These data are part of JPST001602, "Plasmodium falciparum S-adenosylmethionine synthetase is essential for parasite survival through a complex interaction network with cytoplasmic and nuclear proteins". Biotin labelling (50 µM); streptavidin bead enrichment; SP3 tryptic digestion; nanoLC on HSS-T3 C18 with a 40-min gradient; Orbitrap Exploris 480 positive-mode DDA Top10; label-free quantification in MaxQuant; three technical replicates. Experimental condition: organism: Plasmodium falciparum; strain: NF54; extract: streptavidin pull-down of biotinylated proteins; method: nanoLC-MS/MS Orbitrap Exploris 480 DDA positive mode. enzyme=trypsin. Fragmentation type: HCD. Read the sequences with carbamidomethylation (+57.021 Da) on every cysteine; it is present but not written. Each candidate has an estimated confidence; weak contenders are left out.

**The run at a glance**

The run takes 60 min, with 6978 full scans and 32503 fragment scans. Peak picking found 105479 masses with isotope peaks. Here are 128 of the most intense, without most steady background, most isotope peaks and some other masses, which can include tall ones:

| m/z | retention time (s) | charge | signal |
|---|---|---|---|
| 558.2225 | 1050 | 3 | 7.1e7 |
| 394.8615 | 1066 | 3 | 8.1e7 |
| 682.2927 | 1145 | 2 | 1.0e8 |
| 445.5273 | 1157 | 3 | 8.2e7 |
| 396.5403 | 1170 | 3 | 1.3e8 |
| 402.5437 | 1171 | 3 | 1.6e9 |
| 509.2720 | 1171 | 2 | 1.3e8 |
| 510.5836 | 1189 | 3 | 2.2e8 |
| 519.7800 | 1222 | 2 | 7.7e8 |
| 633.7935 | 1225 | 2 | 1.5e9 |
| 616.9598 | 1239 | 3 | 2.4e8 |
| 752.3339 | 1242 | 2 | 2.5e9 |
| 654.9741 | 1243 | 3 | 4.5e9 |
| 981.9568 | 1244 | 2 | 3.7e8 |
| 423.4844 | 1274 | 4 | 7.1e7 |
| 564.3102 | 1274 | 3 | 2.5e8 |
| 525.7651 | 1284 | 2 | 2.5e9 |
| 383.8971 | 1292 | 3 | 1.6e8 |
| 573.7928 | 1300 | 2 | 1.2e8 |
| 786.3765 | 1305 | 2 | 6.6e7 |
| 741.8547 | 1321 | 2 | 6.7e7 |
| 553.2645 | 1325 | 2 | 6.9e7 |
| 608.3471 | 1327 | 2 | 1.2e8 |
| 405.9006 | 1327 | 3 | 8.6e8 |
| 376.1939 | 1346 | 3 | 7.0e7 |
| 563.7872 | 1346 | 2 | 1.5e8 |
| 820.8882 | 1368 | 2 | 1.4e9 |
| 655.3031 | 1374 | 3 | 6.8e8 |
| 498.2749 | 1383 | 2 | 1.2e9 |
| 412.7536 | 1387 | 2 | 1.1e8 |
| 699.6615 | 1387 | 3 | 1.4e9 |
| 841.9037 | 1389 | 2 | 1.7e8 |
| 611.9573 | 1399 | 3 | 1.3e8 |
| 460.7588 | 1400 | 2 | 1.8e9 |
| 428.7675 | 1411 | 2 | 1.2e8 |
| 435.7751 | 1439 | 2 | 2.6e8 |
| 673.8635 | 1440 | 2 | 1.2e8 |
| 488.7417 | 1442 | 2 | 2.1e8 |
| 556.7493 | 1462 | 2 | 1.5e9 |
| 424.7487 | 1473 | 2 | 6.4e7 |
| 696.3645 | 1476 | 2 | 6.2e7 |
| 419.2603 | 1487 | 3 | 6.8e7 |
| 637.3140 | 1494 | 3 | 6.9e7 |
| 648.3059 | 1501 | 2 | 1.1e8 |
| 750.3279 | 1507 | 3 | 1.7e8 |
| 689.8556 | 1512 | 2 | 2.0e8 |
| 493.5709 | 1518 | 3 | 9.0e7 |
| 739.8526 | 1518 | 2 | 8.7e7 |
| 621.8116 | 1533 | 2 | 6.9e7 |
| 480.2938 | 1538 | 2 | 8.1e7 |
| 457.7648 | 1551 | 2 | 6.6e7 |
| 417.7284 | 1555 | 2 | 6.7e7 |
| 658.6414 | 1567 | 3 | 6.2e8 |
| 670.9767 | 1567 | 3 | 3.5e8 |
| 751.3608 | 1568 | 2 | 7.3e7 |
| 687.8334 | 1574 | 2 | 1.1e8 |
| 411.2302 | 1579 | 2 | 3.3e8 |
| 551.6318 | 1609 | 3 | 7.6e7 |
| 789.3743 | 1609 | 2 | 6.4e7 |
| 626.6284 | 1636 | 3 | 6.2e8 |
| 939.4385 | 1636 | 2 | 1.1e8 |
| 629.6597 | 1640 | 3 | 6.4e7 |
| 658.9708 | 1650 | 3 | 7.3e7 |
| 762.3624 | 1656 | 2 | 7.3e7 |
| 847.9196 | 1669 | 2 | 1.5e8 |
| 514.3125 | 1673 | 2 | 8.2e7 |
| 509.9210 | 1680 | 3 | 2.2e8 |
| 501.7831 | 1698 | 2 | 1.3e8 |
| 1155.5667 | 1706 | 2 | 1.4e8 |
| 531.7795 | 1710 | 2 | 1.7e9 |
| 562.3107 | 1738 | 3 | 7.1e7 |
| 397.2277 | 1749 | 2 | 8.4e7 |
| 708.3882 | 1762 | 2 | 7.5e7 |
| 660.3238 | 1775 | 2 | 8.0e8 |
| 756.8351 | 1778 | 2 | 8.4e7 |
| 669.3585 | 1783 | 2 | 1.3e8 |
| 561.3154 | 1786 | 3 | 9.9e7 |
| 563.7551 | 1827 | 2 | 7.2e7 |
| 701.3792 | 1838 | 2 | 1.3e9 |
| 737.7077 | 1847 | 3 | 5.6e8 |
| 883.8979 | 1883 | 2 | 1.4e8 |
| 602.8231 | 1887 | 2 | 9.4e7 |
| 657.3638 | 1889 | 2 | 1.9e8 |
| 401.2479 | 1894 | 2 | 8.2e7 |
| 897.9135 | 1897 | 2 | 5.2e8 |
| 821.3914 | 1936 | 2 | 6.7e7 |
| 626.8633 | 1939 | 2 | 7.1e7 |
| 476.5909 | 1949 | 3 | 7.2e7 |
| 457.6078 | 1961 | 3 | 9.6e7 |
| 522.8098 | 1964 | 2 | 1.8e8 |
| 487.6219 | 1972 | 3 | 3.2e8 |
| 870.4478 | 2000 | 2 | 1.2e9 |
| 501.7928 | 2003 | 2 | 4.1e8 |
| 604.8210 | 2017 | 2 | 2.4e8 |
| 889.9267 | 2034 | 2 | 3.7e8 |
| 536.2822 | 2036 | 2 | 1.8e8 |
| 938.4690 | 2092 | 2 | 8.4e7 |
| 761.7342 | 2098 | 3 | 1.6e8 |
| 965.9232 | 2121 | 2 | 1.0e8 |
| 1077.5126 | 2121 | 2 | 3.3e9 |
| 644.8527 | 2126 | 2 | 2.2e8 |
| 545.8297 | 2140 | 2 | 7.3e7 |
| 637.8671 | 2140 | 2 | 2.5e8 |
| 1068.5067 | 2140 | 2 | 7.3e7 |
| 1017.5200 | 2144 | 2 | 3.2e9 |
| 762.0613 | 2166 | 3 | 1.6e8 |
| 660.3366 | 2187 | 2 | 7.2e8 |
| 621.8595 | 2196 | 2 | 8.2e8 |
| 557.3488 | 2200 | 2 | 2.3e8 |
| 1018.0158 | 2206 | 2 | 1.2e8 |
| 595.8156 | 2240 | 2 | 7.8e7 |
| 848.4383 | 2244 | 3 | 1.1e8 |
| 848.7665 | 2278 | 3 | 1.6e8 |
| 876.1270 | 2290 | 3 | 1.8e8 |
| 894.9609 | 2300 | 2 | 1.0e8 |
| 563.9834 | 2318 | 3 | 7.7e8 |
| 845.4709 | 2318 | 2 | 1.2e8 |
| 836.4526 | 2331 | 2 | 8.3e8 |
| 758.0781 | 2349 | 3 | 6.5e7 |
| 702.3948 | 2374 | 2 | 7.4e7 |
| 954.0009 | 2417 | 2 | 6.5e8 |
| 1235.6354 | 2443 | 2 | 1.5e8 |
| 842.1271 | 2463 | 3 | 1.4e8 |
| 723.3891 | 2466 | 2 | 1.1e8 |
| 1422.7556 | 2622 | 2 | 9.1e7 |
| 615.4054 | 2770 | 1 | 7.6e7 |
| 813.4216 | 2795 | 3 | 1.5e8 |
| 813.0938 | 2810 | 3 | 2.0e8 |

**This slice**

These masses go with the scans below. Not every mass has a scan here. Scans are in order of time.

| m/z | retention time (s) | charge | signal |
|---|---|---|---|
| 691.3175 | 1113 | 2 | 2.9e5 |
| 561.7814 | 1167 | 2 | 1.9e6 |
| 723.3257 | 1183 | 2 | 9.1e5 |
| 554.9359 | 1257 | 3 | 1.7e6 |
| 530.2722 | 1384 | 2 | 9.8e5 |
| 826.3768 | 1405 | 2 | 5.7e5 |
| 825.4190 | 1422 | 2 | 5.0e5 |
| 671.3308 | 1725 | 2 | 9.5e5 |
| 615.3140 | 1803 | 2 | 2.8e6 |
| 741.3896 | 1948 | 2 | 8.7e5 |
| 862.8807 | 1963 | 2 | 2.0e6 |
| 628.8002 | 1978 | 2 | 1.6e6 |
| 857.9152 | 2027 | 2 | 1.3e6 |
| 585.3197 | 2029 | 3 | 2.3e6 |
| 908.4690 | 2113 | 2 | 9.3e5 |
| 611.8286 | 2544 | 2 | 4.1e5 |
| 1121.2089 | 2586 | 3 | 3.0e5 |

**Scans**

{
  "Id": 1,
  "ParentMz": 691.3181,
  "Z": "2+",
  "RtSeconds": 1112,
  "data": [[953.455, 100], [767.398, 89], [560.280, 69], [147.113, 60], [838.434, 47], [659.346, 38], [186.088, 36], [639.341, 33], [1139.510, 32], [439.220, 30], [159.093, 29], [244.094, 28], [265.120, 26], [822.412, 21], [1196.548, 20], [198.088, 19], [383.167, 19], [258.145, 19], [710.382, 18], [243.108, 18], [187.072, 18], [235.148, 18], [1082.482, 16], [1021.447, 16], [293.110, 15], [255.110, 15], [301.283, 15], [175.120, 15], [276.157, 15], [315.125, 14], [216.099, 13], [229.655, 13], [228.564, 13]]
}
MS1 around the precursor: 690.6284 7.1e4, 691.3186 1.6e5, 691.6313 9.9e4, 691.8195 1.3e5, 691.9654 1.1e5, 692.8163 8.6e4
Assignment: GGAGGEN(+0.98)AGASLYEK
Confidence in the match: 0.99
Lower-ranked matches: none close
Matched peaks:
147.113	y1
276.157	y2
439.220	y3
639.341	y5
710.382	y6
767.398	y7
838.434	y8
953.455	y9
1139.510	y11
1196.548	y12
186.088	b3
243.108	b4
258.145	y2-H2O
187.072	int(GE)
198.088	int(GAS-H2O)
216.099	int(GAS)
244.094	int(GGE)

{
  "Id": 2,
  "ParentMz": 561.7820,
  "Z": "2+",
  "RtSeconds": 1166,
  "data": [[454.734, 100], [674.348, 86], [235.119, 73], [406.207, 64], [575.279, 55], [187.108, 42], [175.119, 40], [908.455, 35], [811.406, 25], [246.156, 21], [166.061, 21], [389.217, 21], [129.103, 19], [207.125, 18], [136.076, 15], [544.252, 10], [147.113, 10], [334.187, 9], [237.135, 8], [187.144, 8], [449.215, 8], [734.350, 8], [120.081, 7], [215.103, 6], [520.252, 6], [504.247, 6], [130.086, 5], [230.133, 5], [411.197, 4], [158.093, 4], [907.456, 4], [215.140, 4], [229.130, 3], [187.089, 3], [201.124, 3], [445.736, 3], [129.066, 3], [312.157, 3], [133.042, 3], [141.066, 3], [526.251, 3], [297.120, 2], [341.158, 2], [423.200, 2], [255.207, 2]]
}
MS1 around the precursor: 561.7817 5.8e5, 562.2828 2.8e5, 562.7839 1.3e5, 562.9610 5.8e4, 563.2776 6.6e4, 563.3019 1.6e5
Assignment: DVPHVADVDR
Confidence in the match: 0.99
Lower-ranked matches: none close
Matched peaks:
175.119	y1
389.217	y3
504.247	y4
575.279	y5
674.348	y6
811.406	y7
406.207	y7²⁺
908.455	y8
454.734	y8²⁺
215.103	b2
312.157	b3
449.215	b4
734.350	b7
158.093	y1-NH3
187.108	a2
207.125	int(PH-CO)
235.119	int(PH)
237.135	int(HV)
334.187	int(VPH)
423.200	int(HVAD)
520.252	int(PHVAD)

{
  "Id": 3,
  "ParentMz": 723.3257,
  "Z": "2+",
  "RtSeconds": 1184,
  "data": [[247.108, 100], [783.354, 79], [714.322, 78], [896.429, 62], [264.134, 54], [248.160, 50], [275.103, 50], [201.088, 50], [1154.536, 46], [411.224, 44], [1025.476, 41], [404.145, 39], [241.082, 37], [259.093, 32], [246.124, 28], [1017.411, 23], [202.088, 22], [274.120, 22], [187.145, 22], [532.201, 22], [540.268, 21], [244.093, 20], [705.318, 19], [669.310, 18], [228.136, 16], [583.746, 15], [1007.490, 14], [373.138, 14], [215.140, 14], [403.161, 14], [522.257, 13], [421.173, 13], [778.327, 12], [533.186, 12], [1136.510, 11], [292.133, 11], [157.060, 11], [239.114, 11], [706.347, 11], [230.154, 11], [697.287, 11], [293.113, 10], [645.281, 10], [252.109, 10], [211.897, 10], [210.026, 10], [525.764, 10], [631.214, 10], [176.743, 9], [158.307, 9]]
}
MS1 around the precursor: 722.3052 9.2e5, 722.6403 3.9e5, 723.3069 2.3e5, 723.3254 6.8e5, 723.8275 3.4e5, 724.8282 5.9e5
Assignment: QYEEINEEYTK
Confidence in the match: 0.99
Lower-ranked matches: none close
Matched peaks:
248.160	y2
411.224	y3
540.268	y4
669.310	y5
783.354	y6
896.429	y7
1025.476	y8
1154.536	y9
292.133	b2
421.173	b3
230.154	y2-H2O
522.257	y4-H2O
1136.510	y9-H2O
274.120	b2-H2O
275.103	b2-NH3
403.161	b3-H2O
404.145	b3-NH3
532.201	b4-H2O
533.186	b4-NH3
645.281	b5-H2O
1017.411	b8-H2O
264.134	a2
714.322	p-H2O²⁺
228.136	int(IN)
241.082	int(EE-H2O)
244.093	int(NE)
259.093	int(EE)
293.113	int(YE)
373.138	int(NEE)

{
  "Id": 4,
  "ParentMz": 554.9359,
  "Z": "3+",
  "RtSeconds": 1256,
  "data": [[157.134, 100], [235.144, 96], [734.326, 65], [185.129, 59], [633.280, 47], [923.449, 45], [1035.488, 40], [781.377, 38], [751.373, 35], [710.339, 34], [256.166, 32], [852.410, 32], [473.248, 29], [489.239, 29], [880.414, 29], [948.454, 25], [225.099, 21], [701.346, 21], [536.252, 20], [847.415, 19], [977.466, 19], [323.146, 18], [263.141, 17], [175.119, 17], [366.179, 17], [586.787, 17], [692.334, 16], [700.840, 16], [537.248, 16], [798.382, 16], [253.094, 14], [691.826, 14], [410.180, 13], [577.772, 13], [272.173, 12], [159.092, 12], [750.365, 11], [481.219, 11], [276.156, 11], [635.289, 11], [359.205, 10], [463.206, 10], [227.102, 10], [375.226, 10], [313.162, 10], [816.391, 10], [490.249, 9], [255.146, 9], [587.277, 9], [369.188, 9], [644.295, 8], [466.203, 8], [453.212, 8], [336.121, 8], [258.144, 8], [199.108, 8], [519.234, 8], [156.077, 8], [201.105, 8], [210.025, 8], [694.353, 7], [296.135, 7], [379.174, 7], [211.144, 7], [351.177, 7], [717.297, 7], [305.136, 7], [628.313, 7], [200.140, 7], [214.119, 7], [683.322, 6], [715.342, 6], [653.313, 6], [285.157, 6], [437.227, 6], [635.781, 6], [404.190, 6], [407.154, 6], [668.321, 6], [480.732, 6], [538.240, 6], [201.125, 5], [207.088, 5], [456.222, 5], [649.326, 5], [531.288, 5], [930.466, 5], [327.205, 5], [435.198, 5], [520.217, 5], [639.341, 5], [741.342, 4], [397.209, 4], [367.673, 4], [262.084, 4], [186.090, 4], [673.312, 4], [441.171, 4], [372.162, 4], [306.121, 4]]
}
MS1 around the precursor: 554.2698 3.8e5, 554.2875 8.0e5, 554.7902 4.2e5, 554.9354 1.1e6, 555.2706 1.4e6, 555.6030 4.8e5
Assignment: YVLDHSTITCNSPR
Confidence in the match: 0.99
Lower-ranked matches: none close
Matched peaks:
175.119	y1
272.173	y2
359.205	y3
473.248	y4
633.280	y5
734.326	y6
367.673	y6²⁺
847.415	y7
948.454	y8
1035.488	y9
586.787	y10²⁺
644.295	y11²⁺
700.840	y12²⁺
750.365	y13²⁺
263.141	b2
628.313	b5
715.342	b6
816.391	b7
255.146	y2-NH3
456.222	y4-NH3
717.297	y6-NH3
577.772	y10-H2O²⁺
635.289	y11-H2O²⁺
635.781	y11-NH3²⁺
691.826	y12-H2O²⁺
798.382	b7-H2O
235.144	a2
366.179	int(LDH)
441.171	int(DHST)
453.212	int(LDHS)
701.346	y12²⁺ iso1
Further peaks fit a co-eluting peptide: ALAAAGYDVEK (2+, m/z 554.29): b2 185.129, b3 256.166, y2 276.156, b4 327.205, y3 375.226, y4 490.249, y5 653.313, y6 710.339, y7 781.377, y8 852.410, y9 923.449

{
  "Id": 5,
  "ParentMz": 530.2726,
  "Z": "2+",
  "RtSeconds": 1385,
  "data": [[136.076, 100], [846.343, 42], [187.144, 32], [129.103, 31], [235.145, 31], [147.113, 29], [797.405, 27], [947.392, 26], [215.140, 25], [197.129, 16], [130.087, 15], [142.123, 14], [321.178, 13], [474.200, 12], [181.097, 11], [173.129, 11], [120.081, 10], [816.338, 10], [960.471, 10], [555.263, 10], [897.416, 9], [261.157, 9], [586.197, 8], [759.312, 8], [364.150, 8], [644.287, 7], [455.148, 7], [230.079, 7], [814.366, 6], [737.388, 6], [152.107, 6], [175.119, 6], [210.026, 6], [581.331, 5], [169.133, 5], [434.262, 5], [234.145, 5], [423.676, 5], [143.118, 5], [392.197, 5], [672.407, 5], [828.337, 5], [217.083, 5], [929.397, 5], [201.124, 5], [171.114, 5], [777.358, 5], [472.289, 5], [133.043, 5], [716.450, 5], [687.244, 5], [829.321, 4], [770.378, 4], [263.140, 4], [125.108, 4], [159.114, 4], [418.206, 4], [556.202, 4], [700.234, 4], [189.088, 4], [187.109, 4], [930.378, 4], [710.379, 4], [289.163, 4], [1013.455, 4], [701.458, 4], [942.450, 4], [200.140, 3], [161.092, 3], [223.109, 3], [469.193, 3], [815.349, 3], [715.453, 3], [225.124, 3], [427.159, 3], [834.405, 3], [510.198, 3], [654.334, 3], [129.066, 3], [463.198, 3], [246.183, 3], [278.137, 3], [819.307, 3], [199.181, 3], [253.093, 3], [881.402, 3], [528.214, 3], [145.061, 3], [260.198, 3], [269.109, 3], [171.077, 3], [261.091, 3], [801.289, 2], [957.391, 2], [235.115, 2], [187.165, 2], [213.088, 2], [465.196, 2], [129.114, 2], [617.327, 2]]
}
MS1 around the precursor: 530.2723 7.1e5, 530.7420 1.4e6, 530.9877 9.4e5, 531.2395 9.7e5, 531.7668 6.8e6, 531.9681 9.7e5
Assignment: VYSEFISSK
Confidence in the match: 0.99
Lower-ranked matches: none close
Matched peaks:
147.113	y1
234.145	y2
321.178	y3
434.262	y4
581.331	y5
710.379	y6
797.405	y7
960.471	y8
263.140	b2
129.103	y1-H2O
130.087	y1-NH3
235.145	a2
364.150	int(SEF)
120.081	imm. F
136.076	imm. Y

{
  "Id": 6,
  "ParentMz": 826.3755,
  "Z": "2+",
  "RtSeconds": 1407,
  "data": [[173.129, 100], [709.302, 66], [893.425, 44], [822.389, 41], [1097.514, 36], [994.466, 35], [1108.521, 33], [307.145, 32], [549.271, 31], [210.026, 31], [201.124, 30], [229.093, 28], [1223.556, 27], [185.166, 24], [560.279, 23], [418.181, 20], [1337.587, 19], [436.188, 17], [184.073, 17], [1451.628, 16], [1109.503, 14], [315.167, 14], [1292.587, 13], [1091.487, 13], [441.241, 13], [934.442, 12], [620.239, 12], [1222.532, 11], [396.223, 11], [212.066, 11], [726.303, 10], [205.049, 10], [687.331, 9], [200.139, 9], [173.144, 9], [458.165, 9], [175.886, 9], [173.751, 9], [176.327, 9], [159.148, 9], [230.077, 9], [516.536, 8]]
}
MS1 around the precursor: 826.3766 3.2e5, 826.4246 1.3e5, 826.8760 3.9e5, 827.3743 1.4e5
Assignment: SINNN(+0.98)NTALCLECK
Confidence in the match: 0.45
Lower-ranked matches: SINNNN(+0.98)TALCLECK (confidence 0.45); SINN(+0.98)NNTALCLECK (confidence 0.05)
Too few site-determining ions to place the modification firmly.
Matched peaks (top candidate):
307.145	y2
436.188	y3
549.271	y4
709.302	y5
822.389	y6
893.425	y7
994.466	y8
1108.521	y9
1223.556	y10
1337.587	y11
1451.628	y12
201.124	b2
315.167	b3
418.181	y3-H2O
1091.487	y9-NH3
173.129	a2
229.093	int(NN)
230.077	int(NN(+0.98))
458.165	int(NNN(+0.98)N)

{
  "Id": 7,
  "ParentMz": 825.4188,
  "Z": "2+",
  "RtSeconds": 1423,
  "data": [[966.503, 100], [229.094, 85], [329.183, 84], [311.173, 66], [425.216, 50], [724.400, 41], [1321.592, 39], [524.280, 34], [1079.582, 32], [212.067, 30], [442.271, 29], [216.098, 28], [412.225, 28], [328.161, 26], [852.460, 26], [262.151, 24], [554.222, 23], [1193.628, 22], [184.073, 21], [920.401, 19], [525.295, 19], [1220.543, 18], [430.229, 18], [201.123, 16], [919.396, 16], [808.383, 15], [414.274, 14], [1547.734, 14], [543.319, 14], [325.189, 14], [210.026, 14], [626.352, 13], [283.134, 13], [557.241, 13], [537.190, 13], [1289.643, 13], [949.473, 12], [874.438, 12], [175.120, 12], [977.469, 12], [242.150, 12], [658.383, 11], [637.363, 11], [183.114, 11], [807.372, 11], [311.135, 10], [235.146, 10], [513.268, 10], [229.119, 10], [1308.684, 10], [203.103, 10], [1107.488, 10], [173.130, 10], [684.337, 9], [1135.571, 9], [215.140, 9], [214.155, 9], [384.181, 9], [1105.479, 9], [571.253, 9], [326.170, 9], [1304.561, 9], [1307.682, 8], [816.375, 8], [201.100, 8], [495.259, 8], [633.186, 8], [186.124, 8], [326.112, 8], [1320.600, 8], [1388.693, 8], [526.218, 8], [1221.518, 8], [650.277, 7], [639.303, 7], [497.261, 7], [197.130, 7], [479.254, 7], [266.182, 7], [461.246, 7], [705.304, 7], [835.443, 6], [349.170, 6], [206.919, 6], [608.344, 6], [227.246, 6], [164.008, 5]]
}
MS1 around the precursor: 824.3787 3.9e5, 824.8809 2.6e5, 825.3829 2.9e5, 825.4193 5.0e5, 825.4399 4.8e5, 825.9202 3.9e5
Assignment: LDNNNINQSIVYSR
Confidence in the match: 0.99
Lower-ranked matches: none close
Matched peaks:
175.120	y1
262.151	y2
425.216	y3
524.280	y4
637.363	y5
724.400	y6
852.460	y7
966.503	y8
1079.582	y9
1193.628	y10
1307.682	y11
229.119	b2
571.253	b5
684.337	b6
1388.693	b12
835.443	y7-NH3
949.473	y8-NH3
1289.643	y11-H2O
554.222	b5-NH3
201.123	a2
311.173	int(QSI-H2O)
329.183	int(QSI)
1308.684	y11 iso1
Further peaks fit a co-eluting peptide: NNVTNSVNTFCSYK (2+, m/z 824.38): b2 229.094, b3 328.161, y4 557.241, y7 919.396, y11 1320.600

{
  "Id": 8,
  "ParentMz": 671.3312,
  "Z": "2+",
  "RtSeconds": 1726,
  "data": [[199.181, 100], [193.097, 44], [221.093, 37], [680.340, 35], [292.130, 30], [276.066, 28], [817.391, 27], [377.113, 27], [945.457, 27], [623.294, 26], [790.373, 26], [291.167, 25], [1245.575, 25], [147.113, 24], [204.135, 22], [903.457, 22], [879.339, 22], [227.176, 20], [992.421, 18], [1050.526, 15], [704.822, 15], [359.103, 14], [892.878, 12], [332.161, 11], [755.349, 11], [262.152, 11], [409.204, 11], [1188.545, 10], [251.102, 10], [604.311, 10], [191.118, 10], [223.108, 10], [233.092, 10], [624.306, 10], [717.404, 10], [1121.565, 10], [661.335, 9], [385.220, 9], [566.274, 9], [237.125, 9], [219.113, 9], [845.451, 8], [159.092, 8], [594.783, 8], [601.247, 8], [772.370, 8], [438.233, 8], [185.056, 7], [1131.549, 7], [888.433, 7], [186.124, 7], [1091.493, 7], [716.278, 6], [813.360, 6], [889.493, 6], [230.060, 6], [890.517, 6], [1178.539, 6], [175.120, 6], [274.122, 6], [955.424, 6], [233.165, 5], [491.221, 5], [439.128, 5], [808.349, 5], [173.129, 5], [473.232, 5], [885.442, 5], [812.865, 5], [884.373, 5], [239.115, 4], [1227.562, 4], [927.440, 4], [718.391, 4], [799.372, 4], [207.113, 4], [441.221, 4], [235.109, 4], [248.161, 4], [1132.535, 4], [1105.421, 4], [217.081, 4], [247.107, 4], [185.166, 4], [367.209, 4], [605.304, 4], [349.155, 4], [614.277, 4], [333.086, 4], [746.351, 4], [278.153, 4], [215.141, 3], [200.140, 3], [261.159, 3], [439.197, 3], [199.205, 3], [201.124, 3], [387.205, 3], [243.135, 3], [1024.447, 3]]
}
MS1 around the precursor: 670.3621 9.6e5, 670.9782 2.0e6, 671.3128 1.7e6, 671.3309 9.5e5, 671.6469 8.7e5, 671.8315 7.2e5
Assignment: GYAFIEFEHTK
Confidence in the match: 0.99
Lower-ranked matches: none close
Matched peaks:
147.113	y1
248.161	y2
385.220	y3
661.335	y5
790.373	y6
903.457	y7
1050.526	y8
1121.565	y9
221.093	b2
292.130	b3
439.197	b4
367.209	y3-H2O
772.370	y6-H2O
885.442	y7-H2O
274.122	b3-H2O
193.097	a2
Further peaks fit a co-eluting peptide: IICDTYGGWGAHGGGAFSGK (3+, m/z 670.98): y2 204.135, b2 227.176, y3 291.167, b3 387.205, y4 438.233, y8 680.340, y9 817.391, y10 888.433, y11 945.457, y14 1245.575

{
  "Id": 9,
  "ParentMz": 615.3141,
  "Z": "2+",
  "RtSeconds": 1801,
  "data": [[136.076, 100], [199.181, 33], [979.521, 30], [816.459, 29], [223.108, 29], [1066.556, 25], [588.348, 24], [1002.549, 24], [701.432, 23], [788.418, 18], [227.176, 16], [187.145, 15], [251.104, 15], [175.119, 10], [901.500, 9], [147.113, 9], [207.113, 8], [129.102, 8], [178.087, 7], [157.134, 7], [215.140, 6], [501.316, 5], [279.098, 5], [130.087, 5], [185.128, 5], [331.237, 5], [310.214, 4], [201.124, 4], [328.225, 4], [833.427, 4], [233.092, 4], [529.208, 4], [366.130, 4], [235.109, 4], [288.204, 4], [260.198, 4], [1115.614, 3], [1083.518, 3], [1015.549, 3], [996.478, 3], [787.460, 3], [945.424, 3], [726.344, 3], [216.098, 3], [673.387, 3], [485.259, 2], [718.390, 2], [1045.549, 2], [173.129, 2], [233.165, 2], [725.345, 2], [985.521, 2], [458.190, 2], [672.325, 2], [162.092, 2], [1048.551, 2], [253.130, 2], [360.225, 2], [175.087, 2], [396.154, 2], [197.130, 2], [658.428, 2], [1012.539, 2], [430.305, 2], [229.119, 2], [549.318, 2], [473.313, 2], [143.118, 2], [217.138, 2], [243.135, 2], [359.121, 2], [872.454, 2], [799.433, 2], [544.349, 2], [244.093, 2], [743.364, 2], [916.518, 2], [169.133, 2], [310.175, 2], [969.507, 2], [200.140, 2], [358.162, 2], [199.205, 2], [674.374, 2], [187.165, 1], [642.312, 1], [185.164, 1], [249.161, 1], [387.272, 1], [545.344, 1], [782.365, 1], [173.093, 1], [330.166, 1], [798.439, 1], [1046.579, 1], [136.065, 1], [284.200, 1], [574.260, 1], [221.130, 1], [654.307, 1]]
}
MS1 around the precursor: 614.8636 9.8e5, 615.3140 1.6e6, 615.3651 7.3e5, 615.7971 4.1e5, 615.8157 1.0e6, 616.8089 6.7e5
Assignment: YSYDLSNVIR
Confidence in the match: 0.99
Lower-ranked matches: none close
Matched peaks:
175.119	y1
288.204	y2
387.272	y3
501.316	y4
588.348	y5
701.432	y6
816.459	y7
979.521	y8
1066.556	y9
251.104	b2
799.433	y7-NH3
1048.551	y9-H2O
233.092	b2-H2O
396.154	b3-H2O
223.108	a2
173.129	int(LS-CO)
201.124	int(LS)
229.119	int(DL)
279.098	int(YD)
366.130	int(SYD)
136.076	imm. Y
Further peaks fit a co-eluting peptide: FSYDNMLNVK (2+, m/z 615.80): y1 147.113, b2 235.109, y3 360.225, y4 473.313, y6 718.390, y8 996.478, y9 1083.518

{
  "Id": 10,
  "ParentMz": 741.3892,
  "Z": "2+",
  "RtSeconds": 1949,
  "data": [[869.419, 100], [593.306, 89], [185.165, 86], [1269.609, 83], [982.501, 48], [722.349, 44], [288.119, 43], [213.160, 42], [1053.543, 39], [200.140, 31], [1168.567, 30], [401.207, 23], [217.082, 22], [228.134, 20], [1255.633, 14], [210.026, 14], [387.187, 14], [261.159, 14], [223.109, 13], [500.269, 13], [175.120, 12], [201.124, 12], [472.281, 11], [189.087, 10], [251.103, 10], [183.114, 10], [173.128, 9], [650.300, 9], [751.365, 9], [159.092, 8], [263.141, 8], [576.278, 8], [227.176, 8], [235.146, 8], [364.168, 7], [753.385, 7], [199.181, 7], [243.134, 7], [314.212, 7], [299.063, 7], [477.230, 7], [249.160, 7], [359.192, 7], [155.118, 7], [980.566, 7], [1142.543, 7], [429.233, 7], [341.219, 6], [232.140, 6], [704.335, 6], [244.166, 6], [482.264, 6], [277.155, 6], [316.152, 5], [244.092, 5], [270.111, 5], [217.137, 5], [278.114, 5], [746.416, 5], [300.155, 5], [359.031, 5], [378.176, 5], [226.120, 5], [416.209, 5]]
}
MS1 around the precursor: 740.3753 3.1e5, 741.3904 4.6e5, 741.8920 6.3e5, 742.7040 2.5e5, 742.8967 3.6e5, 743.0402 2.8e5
Assignment: IVTDALFEPTYGR
Confidence in the match: 0.99
Lower-ranked matches: none close
Matched peaks:
175.120	y1
232.140	y2
593.306	y5
722.349	y6
869.419	y7
982.501	y8
1053.543	y9
1168.567	y10
1269.609	y11
213.160	b2
314.212	b3
429.233	b4
500.269	b5
378.176	y3-NH3
576.278	y5-NH3
704.335	y6-H2O
482.264	b5-H2O
185.165	a2
472.281	a5
173.128	int(VT-CO)
183.114	int(VT-H2O)
189.087	int(TD-CO)
201.124	int(VT)
217.082	int(TD)
261.159	int(LF)
270.111	int(TDA-H2O)
288.119	int(TDA)
300.155	int(DAL)
316.152	int(VTD)
387.187	int(VTDA)
401.207	int(TDAL)

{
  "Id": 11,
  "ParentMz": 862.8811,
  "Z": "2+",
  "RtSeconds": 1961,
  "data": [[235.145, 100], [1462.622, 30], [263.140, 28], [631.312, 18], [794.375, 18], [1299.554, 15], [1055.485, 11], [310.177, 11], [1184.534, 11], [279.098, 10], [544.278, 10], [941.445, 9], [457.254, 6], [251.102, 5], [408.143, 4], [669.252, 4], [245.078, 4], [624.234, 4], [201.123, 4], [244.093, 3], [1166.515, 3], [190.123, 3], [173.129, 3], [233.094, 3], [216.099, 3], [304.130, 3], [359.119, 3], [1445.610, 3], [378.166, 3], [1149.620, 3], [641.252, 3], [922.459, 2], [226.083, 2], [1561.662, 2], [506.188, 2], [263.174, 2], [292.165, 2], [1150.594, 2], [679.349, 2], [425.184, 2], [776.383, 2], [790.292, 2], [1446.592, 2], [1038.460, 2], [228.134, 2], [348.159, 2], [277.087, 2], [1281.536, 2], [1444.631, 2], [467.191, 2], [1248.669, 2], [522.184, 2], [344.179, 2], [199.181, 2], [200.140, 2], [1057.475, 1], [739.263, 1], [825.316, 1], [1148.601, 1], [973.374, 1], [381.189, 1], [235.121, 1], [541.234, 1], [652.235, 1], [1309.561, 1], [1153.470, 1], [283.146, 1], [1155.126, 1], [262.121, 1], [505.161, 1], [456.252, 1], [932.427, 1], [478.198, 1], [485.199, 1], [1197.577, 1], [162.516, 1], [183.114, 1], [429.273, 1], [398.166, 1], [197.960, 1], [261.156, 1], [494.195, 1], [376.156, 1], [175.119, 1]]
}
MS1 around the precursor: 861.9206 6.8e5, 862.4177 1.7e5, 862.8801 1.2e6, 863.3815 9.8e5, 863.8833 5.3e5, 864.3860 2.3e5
Assignment: YVYDENFYSSFYK
Confidence in the match: 0.99
Lower-ranked matches: none close
Matched peaks:
310.177	y2
544.278	y4
631.312	y5
794.375	y6
941.445	y7
1055.485	y8
1184.534	y9
1299.554	y10
1462.622	y11
263.140	b2
541.234	b4
292.165	y2-H2O
1038.460	y8-NH3
1166.515	y9-H2O
1281.536	y10-H2O
235.145	a2
216.099	int(EN-CO)
226.083	int(EN-H2O)
233.094	int(YS-H2O)
244.093	int(EN)
245.078	int(DE)
251.102	int(YS)
262.121	int(NF)
279.098	int(YD)
359.119	int(DEN)
378.166	int(VYD)
408.143	int(YDE)
425.184	int(NFY)
506.188	int(DENF)
522.184	int(YDEN)

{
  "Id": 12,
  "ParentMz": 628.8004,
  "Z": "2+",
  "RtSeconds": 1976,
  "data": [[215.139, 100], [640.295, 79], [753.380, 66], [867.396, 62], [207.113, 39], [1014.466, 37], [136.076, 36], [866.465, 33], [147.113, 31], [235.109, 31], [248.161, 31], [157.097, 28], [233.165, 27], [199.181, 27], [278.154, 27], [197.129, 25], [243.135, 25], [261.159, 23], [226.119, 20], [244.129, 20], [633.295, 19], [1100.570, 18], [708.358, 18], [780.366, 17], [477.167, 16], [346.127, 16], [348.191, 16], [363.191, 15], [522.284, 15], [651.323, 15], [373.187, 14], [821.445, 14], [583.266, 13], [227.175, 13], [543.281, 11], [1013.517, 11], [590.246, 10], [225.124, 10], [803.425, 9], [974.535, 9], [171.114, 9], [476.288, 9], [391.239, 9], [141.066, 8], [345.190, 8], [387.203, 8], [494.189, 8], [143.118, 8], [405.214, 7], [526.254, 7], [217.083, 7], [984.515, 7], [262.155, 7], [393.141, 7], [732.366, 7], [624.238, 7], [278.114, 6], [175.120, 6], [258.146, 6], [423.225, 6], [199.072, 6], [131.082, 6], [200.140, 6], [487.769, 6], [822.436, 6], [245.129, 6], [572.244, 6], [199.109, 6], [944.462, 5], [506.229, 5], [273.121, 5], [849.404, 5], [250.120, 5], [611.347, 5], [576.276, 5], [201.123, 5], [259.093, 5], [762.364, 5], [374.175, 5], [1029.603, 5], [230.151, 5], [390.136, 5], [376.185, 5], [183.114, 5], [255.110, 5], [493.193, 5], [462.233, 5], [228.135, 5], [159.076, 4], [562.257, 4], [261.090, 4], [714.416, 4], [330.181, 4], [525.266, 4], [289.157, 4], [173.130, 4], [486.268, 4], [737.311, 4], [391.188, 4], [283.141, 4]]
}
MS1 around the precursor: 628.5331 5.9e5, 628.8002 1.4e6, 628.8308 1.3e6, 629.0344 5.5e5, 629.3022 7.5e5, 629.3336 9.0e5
Assignment: ELFSEEMIMK
Confidence in the match: 0.99
Lower-ranked matches: none close
Matched peaks:
147.113	y1
278.154	y2
391.239	y3
522.284	y4
651.323	y5
780.366	y6
867.396	y7
1014.466	y8
243.135	b2
225.124	b2-H2O
215.139	a2
330.181	int(LFS-H2O)
346.127	int(SEE)
348.191	int(LFS)
374.175	int(EMI)
390.136	int(EEM)
477.167	int(SEEM)
493.193	int(FSEE)

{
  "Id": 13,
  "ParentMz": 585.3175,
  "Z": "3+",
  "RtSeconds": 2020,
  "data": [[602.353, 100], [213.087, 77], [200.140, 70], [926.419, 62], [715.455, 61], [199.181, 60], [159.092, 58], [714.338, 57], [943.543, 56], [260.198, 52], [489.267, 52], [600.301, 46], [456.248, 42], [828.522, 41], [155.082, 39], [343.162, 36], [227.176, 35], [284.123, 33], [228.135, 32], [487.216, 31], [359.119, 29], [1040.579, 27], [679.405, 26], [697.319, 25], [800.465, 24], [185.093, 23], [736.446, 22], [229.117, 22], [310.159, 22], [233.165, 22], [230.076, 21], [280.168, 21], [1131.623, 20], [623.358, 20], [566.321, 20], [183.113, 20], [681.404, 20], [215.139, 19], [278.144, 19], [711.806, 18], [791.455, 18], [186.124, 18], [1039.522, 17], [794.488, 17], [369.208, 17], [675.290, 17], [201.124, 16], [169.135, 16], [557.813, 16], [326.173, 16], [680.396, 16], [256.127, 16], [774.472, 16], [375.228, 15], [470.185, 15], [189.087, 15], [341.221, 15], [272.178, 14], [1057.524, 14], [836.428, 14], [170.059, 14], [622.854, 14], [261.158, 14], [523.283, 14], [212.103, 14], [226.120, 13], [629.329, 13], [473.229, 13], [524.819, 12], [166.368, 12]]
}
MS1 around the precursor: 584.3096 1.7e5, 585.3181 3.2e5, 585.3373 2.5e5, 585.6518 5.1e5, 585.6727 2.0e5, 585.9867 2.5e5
Assignment: KDDQINPDIIINDIK
Confidence in the match: 0.99
Lower-ranked matches: none close
Matched peaks:
260.198	y2
375.228	y3
489.267	y4
602.353	y5
828.522	y7
943.543	y8
1040.579	y9
487.216	b4
600.301	b5
714.338	b6
926.419	b8
1039.522	b9
226.120	b2-H2O
470.185	b4-NH3
697.319	b6-NH3
326.173	int(PDI)
341.221	int(IIN)
343.162	int(IND)
359.119	int(DDQ)
456.248	int(IIND)

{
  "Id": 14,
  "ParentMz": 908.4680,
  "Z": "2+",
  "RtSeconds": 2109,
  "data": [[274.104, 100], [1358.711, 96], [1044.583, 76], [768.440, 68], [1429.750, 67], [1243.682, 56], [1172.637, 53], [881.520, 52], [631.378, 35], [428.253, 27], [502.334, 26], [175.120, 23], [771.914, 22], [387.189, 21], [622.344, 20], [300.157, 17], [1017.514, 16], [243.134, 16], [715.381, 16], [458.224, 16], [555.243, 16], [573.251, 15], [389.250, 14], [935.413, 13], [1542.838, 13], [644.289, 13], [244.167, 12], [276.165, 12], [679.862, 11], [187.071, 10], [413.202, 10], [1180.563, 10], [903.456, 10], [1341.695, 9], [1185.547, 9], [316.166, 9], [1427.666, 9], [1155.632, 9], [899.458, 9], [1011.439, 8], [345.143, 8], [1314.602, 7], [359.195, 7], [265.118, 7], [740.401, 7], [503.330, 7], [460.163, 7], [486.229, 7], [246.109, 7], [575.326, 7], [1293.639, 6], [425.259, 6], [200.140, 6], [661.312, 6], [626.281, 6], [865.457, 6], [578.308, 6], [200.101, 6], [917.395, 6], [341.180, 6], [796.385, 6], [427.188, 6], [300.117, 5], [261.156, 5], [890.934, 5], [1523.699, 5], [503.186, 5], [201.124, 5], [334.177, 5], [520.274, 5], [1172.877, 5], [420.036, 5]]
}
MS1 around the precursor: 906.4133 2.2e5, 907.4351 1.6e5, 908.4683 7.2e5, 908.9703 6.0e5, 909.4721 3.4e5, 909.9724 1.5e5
Assignment: SGELADAQYLHELLTR
Confidence in the match: 0.99
Lower-ranked matches: none close
Matched peaks:
175.120	y1
276.165	y2
389.250	y3
502.334	y4
631.378	y5
768.440	y6
881.520	y7
1044.583	y8
1172.637	y9
1243.682	y10
622.344	y10²⁺
1358.711	y11
679.862	y11²⁺
1429.750	y12
715.381	y12²⁺
1542.838	y13
771.914	y13²⁺
274.104	b3
387.189	b4
458.224	b5
573.251	b6
644.289	b7
935.413	b9
1185.547	b11
1314.602	b12
1427.666	b13
1155.632	y9-NH3
578.308	y9-NH3²⁺
1341.695	y11-NH3
555.243	b6-H2O
626.281	b7-H2O
917.395	b9-H2O
246.109	a3
359.195	a4
899.458	p-H2O²⁺
187.071	int(GE)
200.101	int(AQ)
243.134	int(EL)
300.157	int(GEL)

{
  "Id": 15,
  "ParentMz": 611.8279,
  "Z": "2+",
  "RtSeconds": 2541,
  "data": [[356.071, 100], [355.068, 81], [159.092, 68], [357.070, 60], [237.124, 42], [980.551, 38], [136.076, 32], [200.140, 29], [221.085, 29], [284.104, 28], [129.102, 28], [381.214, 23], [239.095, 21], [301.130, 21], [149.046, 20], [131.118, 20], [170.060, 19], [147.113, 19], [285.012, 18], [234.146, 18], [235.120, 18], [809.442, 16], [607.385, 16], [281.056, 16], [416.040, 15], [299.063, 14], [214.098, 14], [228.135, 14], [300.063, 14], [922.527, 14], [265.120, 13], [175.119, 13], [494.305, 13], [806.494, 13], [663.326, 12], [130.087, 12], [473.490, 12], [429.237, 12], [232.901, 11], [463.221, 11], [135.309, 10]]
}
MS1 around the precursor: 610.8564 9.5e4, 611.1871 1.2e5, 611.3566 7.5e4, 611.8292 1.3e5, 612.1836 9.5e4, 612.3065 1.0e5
Assignment: WNISDILFSK
Confidence in the match: 0.99
Lower-ranked matches: none close
Matched peaks:
147.113	y1
234.146	y2
381.214	y3
494.305	y4
607.385	y5
809.442	y7
922.527	y8
301.130	b2
129.102	y1-H2O
130.087	y1-NH3
284.104	b2-NH3
429.237	int(ISDI)
159.092	imm. W

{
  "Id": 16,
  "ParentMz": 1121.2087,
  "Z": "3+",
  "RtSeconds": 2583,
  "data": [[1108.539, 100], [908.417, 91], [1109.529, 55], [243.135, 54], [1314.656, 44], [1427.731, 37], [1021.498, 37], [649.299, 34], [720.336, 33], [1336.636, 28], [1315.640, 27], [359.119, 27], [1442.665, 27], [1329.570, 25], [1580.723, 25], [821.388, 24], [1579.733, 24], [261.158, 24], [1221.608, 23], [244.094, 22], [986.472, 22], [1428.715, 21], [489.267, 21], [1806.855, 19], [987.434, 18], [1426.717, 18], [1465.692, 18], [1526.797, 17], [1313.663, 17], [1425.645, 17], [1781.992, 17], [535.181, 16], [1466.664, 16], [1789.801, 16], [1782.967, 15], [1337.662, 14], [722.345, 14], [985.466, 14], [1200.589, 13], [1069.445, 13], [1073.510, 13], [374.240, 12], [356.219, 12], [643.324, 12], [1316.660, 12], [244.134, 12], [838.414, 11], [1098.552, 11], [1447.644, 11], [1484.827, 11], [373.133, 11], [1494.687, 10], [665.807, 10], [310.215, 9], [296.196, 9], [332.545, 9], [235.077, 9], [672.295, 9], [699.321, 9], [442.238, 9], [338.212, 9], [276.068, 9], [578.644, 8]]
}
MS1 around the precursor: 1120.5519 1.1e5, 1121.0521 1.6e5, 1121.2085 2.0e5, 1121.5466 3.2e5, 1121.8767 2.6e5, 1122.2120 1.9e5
Assignment: ELIEGTNDDLDNLLNLNEDISISTACDINK
Confidence in the match: 0.99
Lower-ranked matches: none close
Matched peaks:
261.158	y2
374.240	y3
489.267	y4
649.299	y5
720.336	y6
821.388	y7
908.417	y8
1021.498	y9
1108.539	y10
1221.608	y11
1336.636	y12
1465.692	y13
1579.733	y14
1806.855	y16
243.135	b2
356.219	b3
643.324	b6
987.434	b9
1329.570	b12
1442.665	b13
244.134	y2-NH3
1494.687	y27-H2O²⁺
338.212	b3-H2O
1425.645	b13-NH3
244.094	int(NE)
276.068	int(CD)
359.119	int(NED)
1580.723	y14 iso1

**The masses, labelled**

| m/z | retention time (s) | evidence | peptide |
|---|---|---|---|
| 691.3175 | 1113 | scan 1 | GGAGGEN(+0.98)AGASLYEK |
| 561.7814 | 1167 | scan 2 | DVPHVADVDR |
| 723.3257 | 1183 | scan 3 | QYEEINEEYTK |
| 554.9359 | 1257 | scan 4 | YVLDHSTITCNSPR |
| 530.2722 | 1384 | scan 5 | VYSEFISSK |
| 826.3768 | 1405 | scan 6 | SINNN(+0.98)NTALCLECK (site uncertain) |
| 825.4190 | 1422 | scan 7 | LDNNNINQSIVYSR |
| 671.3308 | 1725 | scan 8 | GYAFIEFEHTK |
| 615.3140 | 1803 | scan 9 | YSYDLSNVIR |
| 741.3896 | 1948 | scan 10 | IVTDALFEPTYGR |
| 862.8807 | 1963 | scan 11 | YVYDENFYSSFYK |
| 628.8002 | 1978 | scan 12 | ELFSEEMIMK |
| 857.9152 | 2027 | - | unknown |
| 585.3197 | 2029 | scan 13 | KDDQINPDIIINDIK |
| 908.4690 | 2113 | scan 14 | SGELADAQYLHELLTR |
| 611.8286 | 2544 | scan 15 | WNISDILFSK |
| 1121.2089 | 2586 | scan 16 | ELIEGTNDDLDNLLNLNEDISISTACDINK |